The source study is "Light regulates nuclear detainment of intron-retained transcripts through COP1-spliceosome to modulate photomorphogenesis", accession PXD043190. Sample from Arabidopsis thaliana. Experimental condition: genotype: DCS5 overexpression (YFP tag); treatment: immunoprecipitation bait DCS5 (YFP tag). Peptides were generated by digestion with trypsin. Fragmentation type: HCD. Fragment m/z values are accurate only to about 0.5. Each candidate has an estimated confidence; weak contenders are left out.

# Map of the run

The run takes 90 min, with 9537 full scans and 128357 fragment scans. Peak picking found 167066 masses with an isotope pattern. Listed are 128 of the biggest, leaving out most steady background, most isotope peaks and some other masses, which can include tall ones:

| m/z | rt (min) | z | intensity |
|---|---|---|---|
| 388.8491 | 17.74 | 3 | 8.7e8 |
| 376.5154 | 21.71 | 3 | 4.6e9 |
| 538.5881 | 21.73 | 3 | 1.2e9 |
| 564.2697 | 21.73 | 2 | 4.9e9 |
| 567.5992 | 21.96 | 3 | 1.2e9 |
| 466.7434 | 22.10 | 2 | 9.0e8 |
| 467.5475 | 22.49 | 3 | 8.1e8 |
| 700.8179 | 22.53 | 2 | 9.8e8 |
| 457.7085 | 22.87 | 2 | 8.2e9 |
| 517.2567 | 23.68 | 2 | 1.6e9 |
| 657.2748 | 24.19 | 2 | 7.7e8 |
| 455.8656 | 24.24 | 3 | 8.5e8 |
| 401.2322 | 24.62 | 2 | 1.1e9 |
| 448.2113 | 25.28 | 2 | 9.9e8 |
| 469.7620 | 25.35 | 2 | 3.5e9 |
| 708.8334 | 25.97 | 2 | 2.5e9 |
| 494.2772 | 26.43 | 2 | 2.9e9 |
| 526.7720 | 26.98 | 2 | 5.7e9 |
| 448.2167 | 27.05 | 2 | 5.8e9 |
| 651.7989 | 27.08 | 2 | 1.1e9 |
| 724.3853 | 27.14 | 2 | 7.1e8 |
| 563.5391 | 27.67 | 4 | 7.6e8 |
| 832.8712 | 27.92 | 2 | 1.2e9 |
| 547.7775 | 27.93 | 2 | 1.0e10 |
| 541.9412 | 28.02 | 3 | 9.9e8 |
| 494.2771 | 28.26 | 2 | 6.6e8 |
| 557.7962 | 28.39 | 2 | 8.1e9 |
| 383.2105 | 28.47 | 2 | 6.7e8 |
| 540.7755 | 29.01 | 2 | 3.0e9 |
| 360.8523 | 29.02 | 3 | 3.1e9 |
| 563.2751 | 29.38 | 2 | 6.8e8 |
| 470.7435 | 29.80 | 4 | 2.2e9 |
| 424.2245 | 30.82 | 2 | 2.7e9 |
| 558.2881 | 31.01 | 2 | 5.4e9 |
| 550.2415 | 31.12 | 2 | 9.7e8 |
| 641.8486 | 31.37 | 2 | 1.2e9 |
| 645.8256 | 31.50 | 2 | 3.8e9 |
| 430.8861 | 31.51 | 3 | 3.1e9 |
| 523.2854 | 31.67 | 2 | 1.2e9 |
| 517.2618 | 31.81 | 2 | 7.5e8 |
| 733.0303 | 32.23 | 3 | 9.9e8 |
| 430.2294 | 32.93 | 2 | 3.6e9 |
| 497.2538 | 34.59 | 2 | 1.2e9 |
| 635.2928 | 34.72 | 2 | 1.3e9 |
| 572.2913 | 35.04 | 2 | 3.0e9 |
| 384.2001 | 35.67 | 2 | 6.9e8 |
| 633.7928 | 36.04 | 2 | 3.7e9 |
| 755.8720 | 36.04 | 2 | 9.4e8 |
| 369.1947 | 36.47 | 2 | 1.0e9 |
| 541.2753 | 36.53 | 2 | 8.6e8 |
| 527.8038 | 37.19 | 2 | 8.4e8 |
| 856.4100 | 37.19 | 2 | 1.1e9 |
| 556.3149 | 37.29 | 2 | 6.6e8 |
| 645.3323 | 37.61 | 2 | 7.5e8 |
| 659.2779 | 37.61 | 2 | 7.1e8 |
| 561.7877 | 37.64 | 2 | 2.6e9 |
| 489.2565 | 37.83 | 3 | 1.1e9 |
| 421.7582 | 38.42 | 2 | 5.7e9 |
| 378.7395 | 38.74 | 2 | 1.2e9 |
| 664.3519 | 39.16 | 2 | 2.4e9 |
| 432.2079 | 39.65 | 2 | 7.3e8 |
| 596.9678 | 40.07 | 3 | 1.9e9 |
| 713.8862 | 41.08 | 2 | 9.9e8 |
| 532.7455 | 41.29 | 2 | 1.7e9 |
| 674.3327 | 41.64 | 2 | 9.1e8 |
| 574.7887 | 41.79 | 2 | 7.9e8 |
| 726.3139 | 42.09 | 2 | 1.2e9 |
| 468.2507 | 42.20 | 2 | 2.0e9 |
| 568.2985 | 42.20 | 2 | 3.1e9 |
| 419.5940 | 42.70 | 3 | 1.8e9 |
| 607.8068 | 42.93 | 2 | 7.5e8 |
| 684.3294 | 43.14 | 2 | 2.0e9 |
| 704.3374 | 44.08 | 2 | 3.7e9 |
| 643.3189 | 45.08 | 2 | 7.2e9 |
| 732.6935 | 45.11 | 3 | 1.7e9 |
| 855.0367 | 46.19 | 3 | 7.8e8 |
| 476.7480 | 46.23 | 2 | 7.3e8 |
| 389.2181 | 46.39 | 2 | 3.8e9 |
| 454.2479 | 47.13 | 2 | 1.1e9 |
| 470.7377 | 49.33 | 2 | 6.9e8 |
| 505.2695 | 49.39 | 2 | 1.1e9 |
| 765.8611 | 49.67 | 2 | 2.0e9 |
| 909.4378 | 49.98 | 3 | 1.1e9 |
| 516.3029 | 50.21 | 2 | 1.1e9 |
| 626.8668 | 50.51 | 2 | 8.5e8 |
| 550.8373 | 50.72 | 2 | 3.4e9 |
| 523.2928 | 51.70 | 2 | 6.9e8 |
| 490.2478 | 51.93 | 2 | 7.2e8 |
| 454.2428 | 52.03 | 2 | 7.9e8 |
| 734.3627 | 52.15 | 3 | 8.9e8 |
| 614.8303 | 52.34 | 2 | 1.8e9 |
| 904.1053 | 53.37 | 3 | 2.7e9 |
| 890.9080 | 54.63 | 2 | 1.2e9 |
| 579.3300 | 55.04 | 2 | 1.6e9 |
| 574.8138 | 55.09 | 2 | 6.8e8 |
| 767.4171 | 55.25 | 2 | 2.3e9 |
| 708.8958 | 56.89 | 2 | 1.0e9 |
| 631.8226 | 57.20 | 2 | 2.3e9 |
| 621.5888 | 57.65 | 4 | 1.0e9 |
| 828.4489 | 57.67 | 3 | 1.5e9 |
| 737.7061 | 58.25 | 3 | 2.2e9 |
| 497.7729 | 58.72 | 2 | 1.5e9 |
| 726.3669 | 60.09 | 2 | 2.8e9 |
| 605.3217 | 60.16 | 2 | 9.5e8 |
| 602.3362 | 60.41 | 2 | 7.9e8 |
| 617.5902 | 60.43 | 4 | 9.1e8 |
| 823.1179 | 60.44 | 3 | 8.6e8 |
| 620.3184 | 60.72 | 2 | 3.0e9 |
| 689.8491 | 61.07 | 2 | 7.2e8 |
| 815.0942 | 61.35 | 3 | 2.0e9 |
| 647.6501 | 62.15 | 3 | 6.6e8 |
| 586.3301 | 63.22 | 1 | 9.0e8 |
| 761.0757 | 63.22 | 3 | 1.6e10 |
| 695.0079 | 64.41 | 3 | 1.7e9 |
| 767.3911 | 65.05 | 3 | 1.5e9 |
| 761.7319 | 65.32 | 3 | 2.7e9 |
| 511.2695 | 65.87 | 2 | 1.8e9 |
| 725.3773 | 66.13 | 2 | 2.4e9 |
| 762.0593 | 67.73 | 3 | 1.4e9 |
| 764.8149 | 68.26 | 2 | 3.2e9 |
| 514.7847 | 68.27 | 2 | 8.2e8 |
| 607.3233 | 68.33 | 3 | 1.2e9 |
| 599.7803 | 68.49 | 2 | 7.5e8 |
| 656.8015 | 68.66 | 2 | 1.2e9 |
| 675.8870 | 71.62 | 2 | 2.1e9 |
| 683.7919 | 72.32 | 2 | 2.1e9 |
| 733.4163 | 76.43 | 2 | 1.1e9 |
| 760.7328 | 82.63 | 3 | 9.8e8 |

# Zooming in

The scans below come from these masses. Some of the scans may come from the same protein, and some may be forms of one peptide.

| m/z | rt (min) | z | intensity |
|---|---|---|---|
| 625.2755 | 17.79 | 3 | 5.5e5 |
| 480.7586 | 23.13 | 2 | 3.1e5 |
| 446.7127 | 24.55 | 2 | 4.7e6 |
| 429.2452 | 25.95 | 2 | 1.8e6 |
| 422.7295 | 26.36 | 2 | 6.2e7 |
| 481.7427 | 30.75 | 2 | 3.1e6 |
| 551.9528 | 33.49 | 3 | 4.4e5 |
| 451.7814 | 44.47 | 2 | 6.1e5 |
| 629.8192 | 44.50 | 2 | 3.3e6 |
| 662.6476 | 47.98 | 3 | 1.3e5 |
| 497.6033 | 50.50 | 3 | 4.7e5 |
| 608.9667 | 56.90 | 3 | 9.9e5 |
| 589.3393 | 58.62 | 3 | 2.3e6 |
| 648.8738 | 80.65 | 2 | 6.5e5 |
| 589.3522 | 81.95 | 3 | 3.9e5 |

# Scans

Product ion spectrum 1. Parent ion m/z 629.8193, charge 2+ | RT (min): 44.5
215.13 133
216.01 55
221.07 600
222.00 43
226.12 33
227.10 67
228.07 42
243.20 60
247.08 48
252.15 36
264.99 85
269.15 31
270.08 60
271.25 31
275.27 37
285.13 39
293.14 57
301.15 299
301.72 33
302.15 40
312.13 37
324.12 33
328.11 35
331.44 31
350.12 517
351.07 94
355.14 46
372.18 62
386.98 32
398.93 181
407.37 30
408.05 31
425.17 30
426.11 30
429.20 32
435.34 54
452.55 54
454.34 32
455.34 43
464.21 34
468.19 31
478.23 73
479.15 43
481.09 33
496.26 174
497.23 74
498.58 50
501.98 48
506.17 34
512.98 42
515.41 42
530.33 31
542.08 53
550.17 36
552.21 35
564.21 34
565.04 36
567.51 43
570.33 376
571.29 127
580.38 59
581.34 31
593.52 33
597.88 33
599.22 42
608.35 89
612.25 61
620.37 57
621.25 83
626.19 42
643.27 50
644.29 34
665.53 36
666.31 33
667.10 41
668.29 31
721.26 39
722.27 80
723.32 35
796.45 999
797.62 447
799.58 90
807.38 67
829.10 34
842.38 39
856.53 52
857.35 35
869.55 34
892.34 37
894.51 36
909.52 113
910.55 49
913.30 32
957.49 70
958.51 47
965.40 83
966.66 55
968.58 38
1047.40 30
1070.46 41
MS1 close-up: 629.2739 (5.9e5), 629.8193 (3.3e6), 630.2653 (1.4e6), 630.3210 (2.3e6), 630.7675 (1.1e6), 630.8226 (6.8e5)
Proposed sequence: GYEIPEPTAPGK, secure, 98%
Labelled peaks:
y8	796.45
b2	221.07
b3	350.12
y8 isotope	797.62
y6	570.33
y3	301.15
y8++	398.93
y6 isotope	571.29
y9	909.52
b3 isotope	351.07
y4	372.18
y9 isotope	910.55
y4-NH3	355.14

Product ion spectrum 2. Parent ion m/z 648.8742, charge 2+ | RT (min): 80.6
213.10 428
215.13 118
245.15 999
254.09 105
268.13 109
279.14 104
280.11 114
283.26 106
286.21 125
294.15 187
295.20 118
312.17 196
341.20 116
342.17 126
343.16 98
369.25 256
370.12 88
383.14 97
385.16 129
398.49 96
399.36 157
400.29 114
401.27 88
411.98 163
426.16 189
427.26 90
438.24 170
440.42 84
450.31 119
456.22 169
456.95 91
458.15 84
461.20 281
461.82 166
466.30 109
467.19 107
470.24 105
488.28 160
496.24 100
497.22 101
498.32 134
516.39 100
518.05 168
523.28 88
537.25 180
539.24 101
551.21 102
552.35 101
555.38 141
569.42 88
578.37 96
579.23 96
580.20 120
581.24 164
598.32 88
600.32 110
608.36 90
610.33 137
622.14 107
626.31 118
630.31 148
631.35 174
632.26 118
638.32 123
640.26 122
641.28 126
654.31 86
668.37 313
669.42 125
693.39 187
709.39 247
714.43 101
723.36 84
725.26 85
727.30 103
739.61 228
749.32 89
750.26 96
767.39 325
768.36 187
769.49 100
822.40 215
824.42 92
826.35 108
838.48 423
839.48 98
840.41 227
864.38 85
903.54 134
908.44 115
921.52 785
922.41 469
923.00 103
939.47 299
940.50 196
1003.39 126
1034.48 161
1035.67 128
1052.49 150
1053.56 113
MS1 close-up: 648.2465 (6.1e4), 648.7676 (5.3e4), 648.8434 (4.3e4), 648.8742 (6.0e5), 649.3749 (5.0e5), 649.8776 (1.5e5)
Proposed sequence: VIEGGPDVATILL, secure, 99%
Labelled peaks:
y2	245.15
b10-H2O	921.52
b10-H2O isotope	922.41
b2	213.10
b9	838.48
b8	767.39
b7	668.37
b10	939.47
b10 isotope	940.50
b8 isotope	768.36
b5-H2O	438.24
b5	456.22
b11	1052.49
b3	342.17
b7 isotope	669.42
b11 isotope	1053.56
b9 isotope	839.48

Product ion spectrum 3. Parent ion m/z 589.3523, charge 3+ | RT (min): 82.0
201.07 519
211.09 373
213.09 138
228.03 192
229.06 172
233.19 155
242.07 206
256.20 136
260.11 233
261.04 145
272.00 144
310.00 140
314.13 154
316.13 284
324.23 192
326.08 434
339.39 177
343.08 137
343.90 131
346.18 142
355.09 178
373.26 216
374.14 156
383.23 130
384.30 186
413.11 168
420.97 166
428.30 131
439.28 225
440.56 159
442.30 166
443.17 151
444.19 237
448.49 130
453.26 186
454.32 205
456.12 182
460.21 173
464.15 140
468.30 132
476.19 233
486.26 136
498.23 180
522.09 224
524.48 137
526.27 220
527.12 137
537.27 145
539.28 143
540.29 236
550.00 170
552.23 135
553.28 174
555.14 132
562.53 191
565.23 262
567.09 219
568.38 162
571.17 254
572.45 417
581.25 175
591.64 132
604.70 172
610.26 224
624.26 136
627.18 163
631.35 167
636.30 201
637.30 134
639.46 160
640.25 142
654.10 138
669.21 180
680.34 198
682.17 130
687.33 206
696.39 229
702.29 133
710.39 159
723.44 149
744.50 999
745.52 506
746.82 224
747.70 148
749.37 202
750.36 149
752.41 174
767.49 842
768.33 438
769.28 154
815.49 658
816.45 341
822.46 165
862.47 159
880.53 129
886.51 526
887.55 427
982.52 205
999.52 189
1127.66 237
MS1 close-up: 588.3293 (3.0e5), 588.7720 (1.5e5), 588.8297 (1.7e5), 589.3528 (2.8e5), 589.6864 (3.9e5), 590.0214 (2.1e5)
Proposed sequence: SLDPLIGAIAAGNTVLLK, secure, 99%
Labelled peaks:
y7	744.50
b8	767.49
y8	815.49
y9	886.51
b2	201.07
y7 isotope	745.52
b8 isotope	768.33
y8 isotope	816.45
b3	316.13
y12	1127.66
b12++	540.29
y2	260.11
b7	696.39
b5	526.27
y3	373.26
y6	687.33
y4-H2O	454.32
b8-H2O	749.37
y10	999.52
b4	413.11
b9	880.53

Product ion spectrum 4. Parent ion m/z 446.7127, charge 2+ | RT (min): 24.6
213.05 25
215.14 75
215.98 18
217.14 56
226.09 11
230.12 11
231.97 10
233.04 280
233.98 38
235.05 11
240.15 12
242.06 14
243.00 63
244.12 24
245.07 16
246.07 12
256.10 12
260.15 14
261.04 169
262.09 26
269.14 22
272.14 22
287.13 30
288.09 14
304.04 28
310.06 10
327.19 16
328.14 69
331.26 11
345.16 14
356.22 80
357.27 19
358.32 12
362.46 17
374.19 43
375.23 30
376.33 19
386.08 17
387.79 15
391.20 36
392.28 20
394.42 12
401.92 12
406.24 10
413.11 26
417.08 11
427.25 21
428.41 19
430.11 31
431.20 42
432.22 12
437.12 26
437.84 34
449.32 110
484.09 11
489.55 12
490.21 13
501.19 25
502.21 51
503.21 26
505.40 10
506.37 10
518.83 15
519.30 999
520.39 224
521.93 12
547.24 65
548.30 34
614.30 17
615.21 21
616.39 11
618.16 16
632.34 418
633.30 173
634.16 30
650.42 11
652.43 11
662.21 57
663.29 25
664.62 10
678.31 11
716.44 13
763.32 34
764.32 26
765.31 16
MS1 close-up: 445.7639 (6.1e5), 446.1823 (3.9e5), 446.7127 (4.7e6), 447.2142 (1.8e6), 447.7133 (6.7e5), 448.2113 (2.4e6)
Proposed sequence: EMLGSGGNK, probable, 95%
Labelled peaks:
y6	519.30
y7	632.34
a2	233.04
y6 isotope	520.39
y7 isotope	633.30
b2 or y2	261.04
b3-H2O	356.22
a6	547.24
b2-H2O	243.00
y6-NH3	502.21
b3	374.19
b4	431.20
y8	763.32
b4-H2O	413.11
b3-H2O isotope	357.27
b4 isotope	432.22

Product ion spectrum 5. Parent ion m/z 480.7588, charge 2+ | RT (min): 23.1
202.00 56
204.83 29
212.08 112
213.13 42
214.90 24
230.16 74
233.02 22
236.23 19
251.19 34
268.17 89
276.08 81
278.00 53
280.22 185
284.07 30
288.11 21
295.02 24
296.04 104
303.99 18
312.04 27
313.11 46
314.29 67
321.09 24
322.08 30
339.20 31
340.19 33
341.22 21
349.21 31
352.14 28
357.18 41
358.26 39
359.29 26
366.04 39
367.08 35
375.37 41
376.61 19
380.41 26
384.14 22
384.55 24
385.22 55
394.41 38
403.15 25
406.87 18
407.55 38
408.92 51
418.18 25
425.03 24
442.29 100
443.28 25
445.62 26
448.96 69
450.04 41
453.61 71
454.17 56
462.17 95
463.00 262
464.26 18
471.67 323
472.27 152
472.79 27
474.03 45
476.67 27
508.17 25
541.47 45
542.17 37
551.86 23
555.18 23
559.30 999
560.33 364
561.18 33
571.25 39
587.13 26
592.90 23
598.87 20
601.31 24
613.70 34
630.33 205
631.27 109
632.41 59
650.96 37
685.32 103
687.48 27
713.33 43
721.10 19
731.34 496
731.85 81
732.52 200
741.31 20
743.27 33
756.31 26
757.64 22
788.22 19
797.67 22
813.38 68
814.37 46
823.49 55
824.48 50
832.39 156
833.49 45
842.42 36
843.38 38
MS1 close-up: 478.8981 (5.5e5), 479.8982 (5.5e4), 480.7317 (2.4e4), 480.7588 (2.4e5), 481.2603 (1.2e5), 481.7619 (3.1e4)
Proposed sequence: QTTAPSVTR, secure, 99%
Labelled peaks:
y5	559.30
y7	731.34
y5 isotope	560.33
precursor-H2O++	471.67
y6	630.33
y5++	280.22
y8	832.39
b2-H2O	212.08
y6 isotope	631.27
b7	685.32
y4	462.17
y2	276.08
b2	230.16
b3-H2O	313.11
y8 isotope	833.49
y7-H2O	713.33
b4-H2O	384.14

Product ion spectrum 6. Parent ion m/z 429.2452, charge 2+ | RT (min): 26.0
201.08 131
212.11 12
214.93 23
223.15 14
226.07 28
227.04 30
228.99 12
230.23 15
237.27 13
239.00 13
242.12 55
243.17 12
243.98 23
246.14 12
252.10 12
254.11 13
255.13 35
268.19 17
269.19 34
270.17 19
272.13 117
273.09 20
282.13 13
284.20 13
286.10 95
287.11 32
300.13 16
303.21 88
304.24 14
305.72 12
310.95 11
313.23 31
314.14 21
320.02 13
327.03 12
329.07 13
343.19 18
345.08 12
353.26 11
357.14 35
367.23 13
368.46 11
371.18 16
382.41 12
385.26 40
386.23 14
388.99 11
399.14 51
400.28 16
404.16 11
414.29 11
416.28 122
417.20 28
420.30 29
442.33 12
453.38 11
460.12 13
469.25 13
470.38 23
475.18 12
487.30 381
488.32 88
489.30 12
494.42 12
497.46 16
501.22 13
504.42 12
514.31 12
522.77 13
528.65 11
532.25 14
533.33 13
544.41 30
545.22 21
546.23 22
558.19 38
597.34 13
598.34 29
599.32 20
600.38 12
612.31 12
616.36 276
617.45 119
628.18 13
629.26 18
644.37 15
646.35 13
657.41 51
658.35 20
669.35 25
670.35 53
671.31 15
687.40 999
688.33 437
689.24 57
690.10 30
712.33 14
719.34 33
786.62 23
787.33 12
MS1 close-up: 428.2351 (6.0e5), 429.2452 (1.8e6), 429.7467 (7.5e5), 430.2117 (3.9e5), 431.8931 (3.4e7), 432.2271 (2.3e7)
Proposed sequence: LGAASSVPR, probable, 90%
Labelled peaks:
y7	687.40
y7 isotope	688.33
b6	487.30
y6	616.36
y6 isotope	617.45
y2	272.13
b6 isotope	488.32
b3	242.12
y7-NH3	670.35
y2-NH3	255.13
b4	313.23
y6-H2O	598.34
precursor-H2O++	420.30
y7-H2O	669.35
y7-NH3 isotope	671.31

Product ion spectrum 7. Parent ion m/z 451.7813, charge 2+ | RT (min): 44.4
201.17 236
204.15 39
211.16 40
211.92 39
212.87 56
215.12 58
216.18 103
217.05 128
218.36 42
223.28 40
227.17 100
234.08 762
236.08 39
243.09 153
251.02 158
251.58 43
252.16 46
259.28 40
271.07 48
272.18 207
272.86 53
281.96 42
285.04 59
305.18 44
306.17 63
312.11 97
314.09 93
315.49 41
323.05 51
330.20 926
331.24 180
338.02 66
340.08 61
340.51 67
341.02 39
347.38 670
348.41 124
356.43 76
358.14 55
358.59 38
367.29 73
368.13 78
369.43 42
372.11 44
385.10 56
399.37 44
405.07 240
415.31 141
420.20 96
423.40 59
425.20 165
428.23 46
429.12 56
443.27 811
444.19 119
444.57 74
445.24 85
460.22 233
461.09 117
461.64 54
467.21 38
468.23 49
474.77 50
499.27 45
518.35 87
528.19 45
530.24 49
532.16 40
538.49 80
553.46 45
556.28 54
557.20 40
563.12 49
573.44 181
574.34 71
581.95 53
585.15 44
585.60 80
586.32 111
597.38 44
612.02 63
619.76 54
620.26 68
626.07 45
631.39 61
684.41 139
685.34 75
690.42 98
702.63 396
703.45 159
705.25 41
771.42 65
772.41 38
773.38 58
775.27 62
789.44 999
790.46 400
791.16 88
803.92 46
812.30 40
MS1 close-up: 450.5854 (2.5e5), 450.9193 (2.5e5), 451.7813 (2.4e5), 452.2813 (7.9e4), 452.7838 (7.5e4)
Proposed sequence: ISELIISK, secure, 99%
Labelled peaks:
y7	789.44
b3	330.20
y2	234.08
y3	347.38
y7 isotope	790.46
y6	702.63
b2	201.17
y4	460.22
y5	573.44
b4-H2O	425.20
y6 isotope	703.45
y6-H2O	684.41
y2-NH3	217.05
y2-H2O	216.18
b3-H2O	312.11
y5 isotope	574.34

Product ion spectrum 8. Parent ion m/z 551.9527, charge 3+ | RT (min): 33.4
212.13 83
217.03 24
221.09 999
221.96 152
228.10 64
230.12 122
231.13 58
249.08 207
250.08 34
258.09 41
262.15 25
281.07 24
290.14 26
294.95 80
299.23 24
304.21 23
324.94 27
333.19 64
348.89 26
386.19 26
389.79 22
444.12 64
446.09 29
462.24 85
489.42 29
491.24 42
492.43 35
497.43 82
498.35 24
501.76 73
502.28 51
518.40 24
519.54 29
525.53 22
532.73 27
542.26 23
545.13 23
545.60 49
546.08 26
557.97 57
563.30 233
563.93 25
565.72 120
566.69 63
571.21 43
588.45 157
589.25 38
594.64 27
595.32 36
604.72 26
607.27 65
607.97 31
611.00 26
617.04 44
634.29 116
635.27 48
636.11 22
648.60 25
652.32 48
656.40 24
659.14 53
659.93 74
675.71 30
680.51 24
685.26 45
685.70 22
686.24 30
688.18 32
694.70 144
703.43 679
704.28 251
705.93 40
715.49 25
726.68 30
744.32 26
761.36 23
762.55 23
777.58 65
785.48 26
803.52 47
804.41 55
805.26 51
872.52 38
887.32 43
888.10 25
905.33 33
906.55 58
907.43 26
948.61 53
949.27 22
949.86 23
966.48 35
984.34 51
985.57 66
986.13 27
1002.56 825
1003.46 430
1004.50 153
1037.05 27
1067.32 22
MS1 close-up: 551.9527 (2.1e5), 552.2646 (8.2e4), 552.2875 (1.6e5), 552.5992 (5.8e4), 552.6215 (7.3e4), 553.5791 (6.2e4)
Proposed sequence: TFSSTKPTGLATEASR, secure, 99%
Labelled peaks:
a2	221.09
y10	1002.56
y14++	703.43
y10 isotope	1003.46
y5	563.30
b2	249.08
y11++	565.72
y6	634.29
y4	462.24
b4++	212.13
y3	333.19
y8	804.41
b6	652.32
y2	262.15

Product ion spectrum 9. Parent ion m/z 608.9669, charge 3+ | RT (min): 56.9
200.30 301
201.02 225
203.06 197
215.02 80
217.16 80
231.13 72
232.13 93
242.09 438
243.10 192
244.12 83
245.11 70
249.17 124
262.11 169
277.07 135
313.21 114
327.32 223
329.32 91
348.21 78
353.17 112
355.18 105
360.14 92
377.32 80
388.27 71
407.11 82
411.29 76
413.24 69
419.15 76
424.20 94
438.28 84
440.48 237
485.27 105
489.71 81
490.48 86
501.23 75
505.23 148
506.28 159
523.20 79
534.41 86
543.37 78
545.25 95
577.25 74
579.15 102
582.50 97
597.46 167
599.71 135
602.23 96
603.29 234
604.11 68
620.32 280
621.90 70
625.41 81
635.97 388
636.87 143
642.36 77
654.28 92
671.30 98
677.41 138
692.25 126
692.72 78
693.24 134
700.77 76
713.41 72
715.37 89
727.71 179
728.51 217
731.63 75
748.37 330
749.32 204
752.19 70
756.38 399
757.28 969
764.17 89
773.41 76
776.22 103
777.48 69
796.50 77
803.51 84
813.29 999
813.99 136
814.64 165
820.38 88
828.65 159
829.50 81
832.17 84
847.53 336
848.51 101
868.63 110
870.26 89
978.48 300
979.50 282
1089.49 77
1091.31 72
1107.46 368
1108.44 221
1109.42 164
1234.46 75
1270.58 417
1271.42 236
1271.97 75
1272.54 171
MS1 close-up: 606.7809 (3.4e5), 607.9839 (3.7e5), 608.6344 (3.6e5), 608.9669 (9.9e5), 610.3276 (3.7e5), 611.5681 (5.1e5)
Proposed sequence: AQIGAIYEMVKDNEDK at M+1, secure, 99%
Labelled peaks:
y14++	813.29
y10	1270.58
y13++	756.38
y10++	635.97
y9	1107.46
y7	847.53
y6	748.37
b2	200.30
y8	978.48
y5	620.32
y10 isotope	1271.42
y9 isotope	1108.44
y6 isotope	749.32
y2	262.11
y4	505.23
y11++	692.25
b3	313.21
b4-NH3	353.17
y7 isotope	848.51
y5-H2O	602.23
y8++ or b9++	489.71
y9-H2O	1089.49
a5	413.24

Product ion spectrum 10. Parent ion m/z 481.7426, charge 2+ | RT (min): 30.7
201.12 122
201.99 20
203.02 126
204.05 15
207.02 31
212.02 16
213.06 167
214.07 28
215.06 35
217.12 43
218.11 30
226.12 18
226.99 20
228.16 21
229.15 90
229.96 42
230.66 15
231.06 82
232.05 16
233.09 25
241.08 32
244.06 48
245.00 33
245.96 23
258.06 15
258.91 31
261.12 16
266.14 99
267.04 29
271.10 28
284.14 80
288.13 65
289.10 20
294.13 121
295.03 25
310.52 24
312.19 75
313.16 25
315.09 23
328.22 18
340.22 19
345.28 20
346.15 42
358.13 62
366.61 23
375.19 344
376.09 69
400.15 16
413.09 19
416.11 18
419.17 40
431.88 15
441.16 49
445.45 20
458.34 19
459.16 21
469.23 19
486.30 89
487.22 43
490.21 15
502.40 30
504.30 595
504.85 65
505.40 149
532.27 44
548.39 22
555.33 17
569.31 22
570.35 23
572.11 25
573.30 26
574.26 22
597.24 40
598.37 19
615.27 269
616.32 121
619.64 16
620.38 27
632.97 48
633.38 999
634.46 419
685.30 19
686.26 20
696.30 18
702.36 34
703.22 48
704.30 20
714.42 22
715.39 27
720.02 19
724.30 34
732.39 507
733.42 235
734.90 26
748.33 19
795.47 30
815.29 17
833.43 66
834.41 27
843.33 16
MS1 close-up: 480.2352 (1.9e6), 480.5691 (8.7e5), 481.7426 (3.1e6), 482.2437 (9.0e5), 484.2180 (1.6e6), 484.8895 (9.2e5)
Proposed sequence: ETVEESLR, probable, 95%
Labelled peaks:
y5	633.38
y4	504.30
y6	732.39
y5 isotope	634.46
y3	375.19
y5-H2O	615.27
y6 isotope	733.42
b2-H2O	213.06
a2	203.02
y4-H2O	486.30
b2	231.06
b3-H2O	312.19
y3 isotope	376.09
y7	833.43
y2	288.13
b4-H2O	441.16
y7 isotope	834.41
y6-NH3	715.39
y6-H2O	714.42
b4	459.16

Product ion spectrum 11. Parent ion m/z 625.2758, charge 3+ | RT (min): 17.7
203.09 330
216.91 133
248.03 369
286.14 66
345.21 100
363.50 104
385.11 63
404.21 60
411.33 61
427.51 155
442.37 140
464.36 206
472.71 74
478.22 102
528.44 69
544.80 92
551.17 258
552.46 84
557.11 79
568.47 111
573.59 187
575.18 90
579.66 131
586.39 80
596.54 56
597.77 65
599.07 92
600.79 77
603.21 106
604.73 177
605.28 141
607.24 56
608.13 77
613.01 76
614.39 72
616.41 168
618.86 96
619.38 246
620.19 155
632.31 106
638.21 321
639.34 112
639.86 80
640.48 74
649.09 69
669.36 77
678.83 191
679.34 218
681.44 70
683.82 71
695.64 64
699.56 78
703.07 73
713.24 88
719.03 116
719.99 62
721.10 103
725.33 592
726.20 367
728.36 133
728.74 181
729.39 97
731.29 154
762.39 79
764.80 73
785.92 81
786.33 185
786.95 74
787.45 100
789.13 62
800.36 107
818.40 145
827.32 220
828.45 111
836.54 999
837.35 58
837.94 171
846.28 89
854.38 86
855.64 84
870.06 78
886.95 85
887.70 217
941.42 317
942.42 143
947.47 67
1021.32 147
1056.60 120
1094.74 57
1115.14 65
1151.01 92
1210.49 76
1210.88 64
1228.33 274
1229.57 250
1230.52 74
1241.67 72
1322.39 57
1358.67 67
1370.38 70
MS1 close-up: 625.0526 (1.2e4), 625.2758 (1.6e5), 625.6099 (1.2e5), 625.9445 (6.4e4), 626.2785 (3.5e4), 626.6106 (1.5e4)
Proposed sequence: TTTDVKDGDSESSSSETK, secure, 99%
Labelled peaks:
y16++	836.54
y7	725.33
y2	248.03
b2	203.09
y6	638.21
y9	941.42
y12	1228.33
y5	551.17
y4	464.36
y13++	678.83
y15++	786.33
y14++	728.74
b8	818.40
y9 isotope	942.42
y6 isotope	639.34
b8-H2O	800.36
b12++	618.86
b11++	575.18
y8	854.38
y17++	886.95
y11++	557.11
b3-H2O	286.14

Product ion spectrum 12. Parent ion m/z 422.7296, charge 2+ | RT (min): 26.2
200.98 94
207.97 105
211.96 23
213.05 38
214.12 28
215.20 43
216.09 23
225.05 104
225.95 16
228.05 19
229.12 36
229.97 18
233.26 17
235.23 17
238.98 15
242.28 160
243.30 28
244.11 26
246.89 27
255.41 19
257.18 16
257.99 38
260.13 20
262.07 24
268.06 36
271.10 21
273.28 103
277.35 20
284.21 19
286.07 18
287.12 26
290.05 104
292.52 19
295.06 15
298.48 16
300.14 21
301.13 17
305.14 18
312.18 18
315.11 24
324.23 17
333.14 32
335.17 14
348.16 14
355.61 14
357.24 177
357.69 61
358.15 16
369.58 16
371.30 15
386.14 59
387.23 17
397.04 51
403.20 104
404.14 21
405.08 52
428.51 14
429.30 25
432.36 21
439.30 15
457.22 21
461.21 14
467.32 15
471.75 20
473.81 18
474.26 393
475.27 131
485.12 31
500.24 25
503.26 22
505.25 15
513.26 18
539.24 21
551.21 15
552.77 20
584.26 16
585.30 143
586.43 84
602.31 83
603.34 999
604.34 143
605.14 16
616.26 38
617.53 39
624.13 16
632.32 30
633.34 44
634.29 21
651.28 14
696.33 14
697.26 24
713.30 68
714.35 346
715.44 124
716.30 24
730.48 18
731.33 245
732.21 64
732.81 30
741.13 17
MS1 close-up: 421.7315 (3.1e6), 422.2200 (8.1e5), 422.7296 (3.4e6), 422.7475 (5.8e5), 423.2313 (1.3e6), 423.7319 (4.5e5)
Proposed sequence: LQEAIDR, probable, 85%; else anything else, outside chance, 15%
Labelled peaks:
y5	603.34
y4	474.26
y6-NH3	714.35
y6	731.33
y6-H2O++	357.24
b2	242.28
y5-H2O	585.30
y5 isotope	604.34
y4 isotope	475.27
y6-NH3 isotope	715.44
y2	290.05
b2-NH3	225.05
y3	403.20
y6-H2O	713.30
y6 isotope	732.21
y3-NH3	386.14
y3 isotope	404.14
y4-NH3	457.22
y3-NH3 isotope	387.23

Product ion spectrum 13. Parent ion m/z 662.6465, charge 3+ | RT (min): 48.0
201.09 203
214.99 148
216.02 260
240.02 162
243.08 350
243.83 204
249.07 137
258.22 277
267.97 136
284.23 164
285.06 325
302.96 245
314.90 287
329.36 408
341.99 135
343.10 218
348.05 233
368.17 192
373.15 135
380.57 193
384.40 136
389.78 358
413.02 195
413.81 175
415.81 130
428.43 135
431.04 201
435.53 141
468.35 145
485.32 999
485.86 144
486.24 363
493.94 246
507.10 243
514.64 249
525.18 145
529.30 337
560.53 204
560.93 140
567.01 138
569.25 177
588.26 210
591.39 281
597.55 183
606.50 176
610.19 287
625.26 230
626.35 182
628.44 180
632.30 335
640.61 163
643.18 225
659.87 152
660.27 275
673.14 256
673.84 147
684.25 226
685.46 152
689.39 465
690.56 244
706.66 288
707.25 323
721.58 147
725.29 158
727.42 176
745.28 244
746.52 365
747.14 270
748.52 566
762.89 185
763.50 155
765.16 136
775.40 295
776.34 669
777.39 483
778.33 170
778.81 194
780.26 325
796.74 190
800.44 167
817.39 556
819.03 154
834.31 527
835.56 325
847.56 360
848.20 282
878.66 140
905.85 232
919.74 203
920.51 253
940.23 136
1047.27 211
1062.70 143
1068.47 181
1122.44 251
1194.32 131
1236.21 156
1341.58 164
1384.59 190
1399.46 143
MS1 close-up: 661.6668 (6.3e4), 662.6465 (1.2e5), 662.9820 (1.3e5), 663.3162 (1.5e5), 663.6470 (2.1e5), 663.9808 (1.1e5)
Proposed sequence: no peptide assigned

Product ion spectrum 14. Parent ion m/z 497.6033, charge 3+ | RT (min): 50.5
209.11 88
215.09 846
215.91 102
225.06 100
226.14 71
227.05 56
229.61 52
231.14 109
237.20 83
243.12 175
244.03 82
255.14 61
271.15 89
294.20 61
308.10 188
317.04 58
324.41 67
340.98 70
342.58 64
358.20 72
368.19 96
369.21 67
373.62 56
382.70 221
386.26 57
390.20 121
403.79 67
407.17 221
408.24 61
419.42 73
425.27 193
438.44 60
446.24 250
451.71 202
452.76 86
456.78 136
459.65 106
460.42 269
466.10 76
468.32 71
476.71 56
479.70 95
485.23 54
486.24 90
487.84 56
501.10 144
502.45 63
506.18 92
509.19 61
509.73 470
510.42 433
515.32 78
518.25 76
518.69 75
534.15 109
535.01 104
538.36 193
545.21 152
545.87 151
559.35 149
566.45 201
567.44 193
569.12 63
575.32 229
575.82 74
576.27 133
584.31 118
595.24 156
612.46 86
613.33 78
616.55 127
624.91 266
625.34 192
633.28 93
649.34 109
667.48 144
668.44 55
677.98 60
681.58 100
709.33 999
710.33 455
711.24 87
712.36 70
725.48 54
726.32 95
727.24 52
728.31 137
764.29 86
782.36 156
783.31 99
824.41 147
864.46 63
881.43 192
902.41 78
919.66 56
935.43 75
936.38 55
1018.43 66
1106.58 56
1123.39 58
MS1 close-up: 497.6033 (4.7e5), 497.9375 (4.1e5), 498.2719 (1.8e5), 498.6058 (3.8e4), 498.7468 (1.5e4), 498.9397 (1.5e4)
Proposed sequence: ELVDRNPELGHVL, secure, 99%
Labelled peaks:
b6-H2O	709.33
a2	215.09
b6-H2O isotope	710.33
y11++	624.91
y10++	575.32
y7++	382.70
y4-H2O	407.17
y4	425.27
y5	538.36
b2	243.12
b5-H2O	595.24
b7	824.41
y6	667.48
y2	231.14
b9++	534.15
b2-H2O	225.06
y12++	681.58
y3	368.19
y7	764.29
b8-H2O	935.43
y4-H2O isotope	408.24
b8-H2O isotope	936.38
y6 isotope	668.44

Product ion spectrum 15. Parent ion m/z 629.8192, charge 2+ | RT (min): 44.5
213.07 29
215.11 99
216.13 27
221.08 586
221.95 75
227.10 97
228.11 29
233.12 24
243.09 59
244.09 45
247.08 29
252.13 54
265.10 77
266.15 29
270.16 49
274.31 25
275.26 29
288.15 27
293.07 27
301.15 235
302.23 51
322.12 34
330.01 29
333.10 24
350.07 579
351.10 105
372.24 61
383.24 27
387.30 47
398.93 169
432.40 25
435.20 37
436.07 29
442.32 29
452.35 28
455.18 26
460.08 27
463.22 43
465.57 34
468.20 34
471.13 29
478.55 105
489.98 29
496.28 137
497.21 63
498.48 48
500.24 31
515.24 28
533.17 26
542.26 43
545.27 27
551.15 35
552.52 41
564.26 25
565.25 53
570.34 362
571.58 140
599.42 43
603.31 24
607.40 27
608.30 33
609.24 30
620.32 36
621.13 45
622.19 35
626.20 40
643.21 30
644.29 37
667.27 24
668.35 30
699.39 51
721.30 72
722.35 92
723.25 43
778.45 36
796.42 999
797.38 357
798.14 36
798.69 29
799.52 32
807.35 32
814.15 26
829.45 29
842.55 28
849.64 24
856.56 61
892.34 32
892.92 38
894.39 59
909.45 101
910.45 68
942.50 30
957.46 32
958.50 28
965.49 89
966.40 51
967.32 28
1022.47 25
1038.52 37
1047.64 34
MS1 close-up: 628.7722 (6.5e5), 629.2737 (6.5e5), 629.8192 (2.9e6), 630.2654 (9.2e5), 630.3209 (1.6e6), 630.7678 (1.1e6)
Same precursor as scan 1 and at about the same time. The peaks in common include scan 1's b2, b3, y3, y4, y6, y8, y8++ and y9.
Proposed sequence: GYEIPEPTAPGK, secure, 99%
Labelled peaks:
y8	796.42
b2	221.08
b3	350.07
y6	570.34
y8 isotope	797.38
y3	301.15
y8++	398.93
b3 isotope	351.10
y9	909.45
y9 isotope	910.45
y4	372.24
y7	699.39
b5-H2O	542.26
b4	463.22
a4	435.20
y10	1038.52
y8-H2O	778.45
a3	322.12

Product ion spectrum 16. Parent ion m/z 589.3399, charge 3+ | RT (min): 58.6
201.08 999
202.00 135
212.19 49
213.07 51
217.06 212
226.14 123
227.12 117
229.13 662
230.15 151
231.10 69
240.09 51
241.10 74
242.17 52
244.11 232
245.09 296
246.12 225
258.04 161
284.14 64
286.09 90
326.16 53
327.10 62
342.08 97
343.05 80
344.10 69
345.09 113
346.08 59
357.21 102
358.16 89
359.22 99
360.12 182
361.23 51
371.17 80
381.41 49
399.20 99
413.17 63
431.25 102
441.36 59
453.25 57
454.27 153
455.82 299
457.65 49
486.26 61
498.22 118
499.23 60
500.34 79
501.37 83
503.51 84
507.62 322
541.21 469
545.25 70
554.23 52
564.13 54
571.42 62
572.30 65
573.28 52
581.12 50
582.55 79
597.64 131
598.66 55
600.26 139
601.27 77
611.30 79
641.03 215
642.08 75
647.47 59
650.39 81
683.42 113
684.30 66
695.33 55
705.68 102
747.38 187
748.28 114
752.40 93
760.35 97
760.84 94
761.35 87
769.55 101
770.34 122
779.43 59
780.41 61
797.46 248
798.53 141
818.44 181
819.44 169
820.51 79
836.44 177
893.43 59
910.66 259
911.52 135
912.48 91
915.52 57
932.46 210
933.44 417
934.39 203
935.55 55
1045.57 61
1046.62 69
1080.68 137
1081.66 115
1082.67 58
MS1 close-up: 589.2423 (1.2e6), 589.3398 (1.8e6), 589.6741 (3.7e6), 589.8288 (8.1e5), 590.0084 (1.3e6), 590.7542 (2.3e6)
Proposed sequence: DIQESIGIINTKPKPL, secure, 99%
Labelled peaks:
a2	201.08
y2 or b2	229.13
y10++	541.21
y8++	455.82
y8	910.66
y7	797.46
y12++	641.03
b15++	818.44
y4	454.27
y7 isotope	798.53
y10	1080.68
y8 isotope	911.52
y11++	597.64
y10 isotope	1081.66
y6	683.42
y13++ or b13++	705.68
y3	357.21
y14++ or b14++	769.55
y6 isotope	684.30
b4	486.26
y7-NH3	780.41
y7-H2O	779.43

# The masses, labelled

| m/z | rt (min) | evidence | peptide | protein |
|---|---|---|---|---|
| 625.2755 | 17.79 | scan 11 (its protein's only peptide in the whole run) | TTTDVKDGDSESSSSETK | Transmembrane protein (A0A5S9XYB9) (rests on one peptide) |
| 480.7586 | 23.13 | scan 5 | QTTAPSVTR | DSK2B |
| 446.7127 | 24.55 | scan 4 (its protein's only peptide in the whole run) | EMLGSGGNK | Uncharacterized protein (A0A5S9XXR8) (rests on one peptide) |
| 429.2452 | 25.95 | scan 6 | LGAASSVPR | GYF domain-containing protein (F4HSW8) |
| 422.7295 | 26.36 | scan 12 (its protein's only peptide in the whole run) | LQEAIDR | hypothetical protein (A0A7G2FL77) (rests on one peptide) |
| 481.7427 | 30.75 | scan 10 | ETVEESLR | ALDH3F1 |
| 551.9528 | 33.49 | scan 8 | TFSSTKPTGLATEASR | ANL2 |
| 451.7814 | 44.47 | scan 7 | ISELIISK | ZW10 |
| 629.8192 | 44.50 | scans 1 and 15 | GYEIPEPTAPGK | HO1 |
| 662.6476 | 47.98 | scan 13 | unassigned | - |
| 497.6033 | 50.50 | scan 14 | ELVDRNPELGHVL | DSK2B (or a close relative) |
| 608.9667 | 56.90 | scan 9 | AQIGAIYEMVKDNEDK at M+1 | ALDH3F1 |
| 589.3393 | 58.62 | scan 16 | DIQESIGIINTKPKPL | ALDH3F1 |
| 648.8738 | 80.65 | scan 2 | VIEGGPDVATILL | ALDH3F1 |
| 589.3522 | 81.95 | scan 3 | SLDPLIGAIAAGNTVLLK | ALDH3F1 |

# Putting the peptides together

- Scans 2, 3, 9, 10 and 16: 5 peptides of Aldehyde dehydrogenase family 3 member F1 (ALDH3F1, Q70E96). These scans cover residues 6-13, 32-47, 125-142, 169-181 and 359-374 of its 484 residues.
- Scans 5 and 14: 2 peptides of Ubiquitin domain-containing protein DSK2b (DSK2B, Q9SII8). These scans cover residues 104-112 and 202-214 of its 551 residues. 1 of the peptides could also come from a close relative.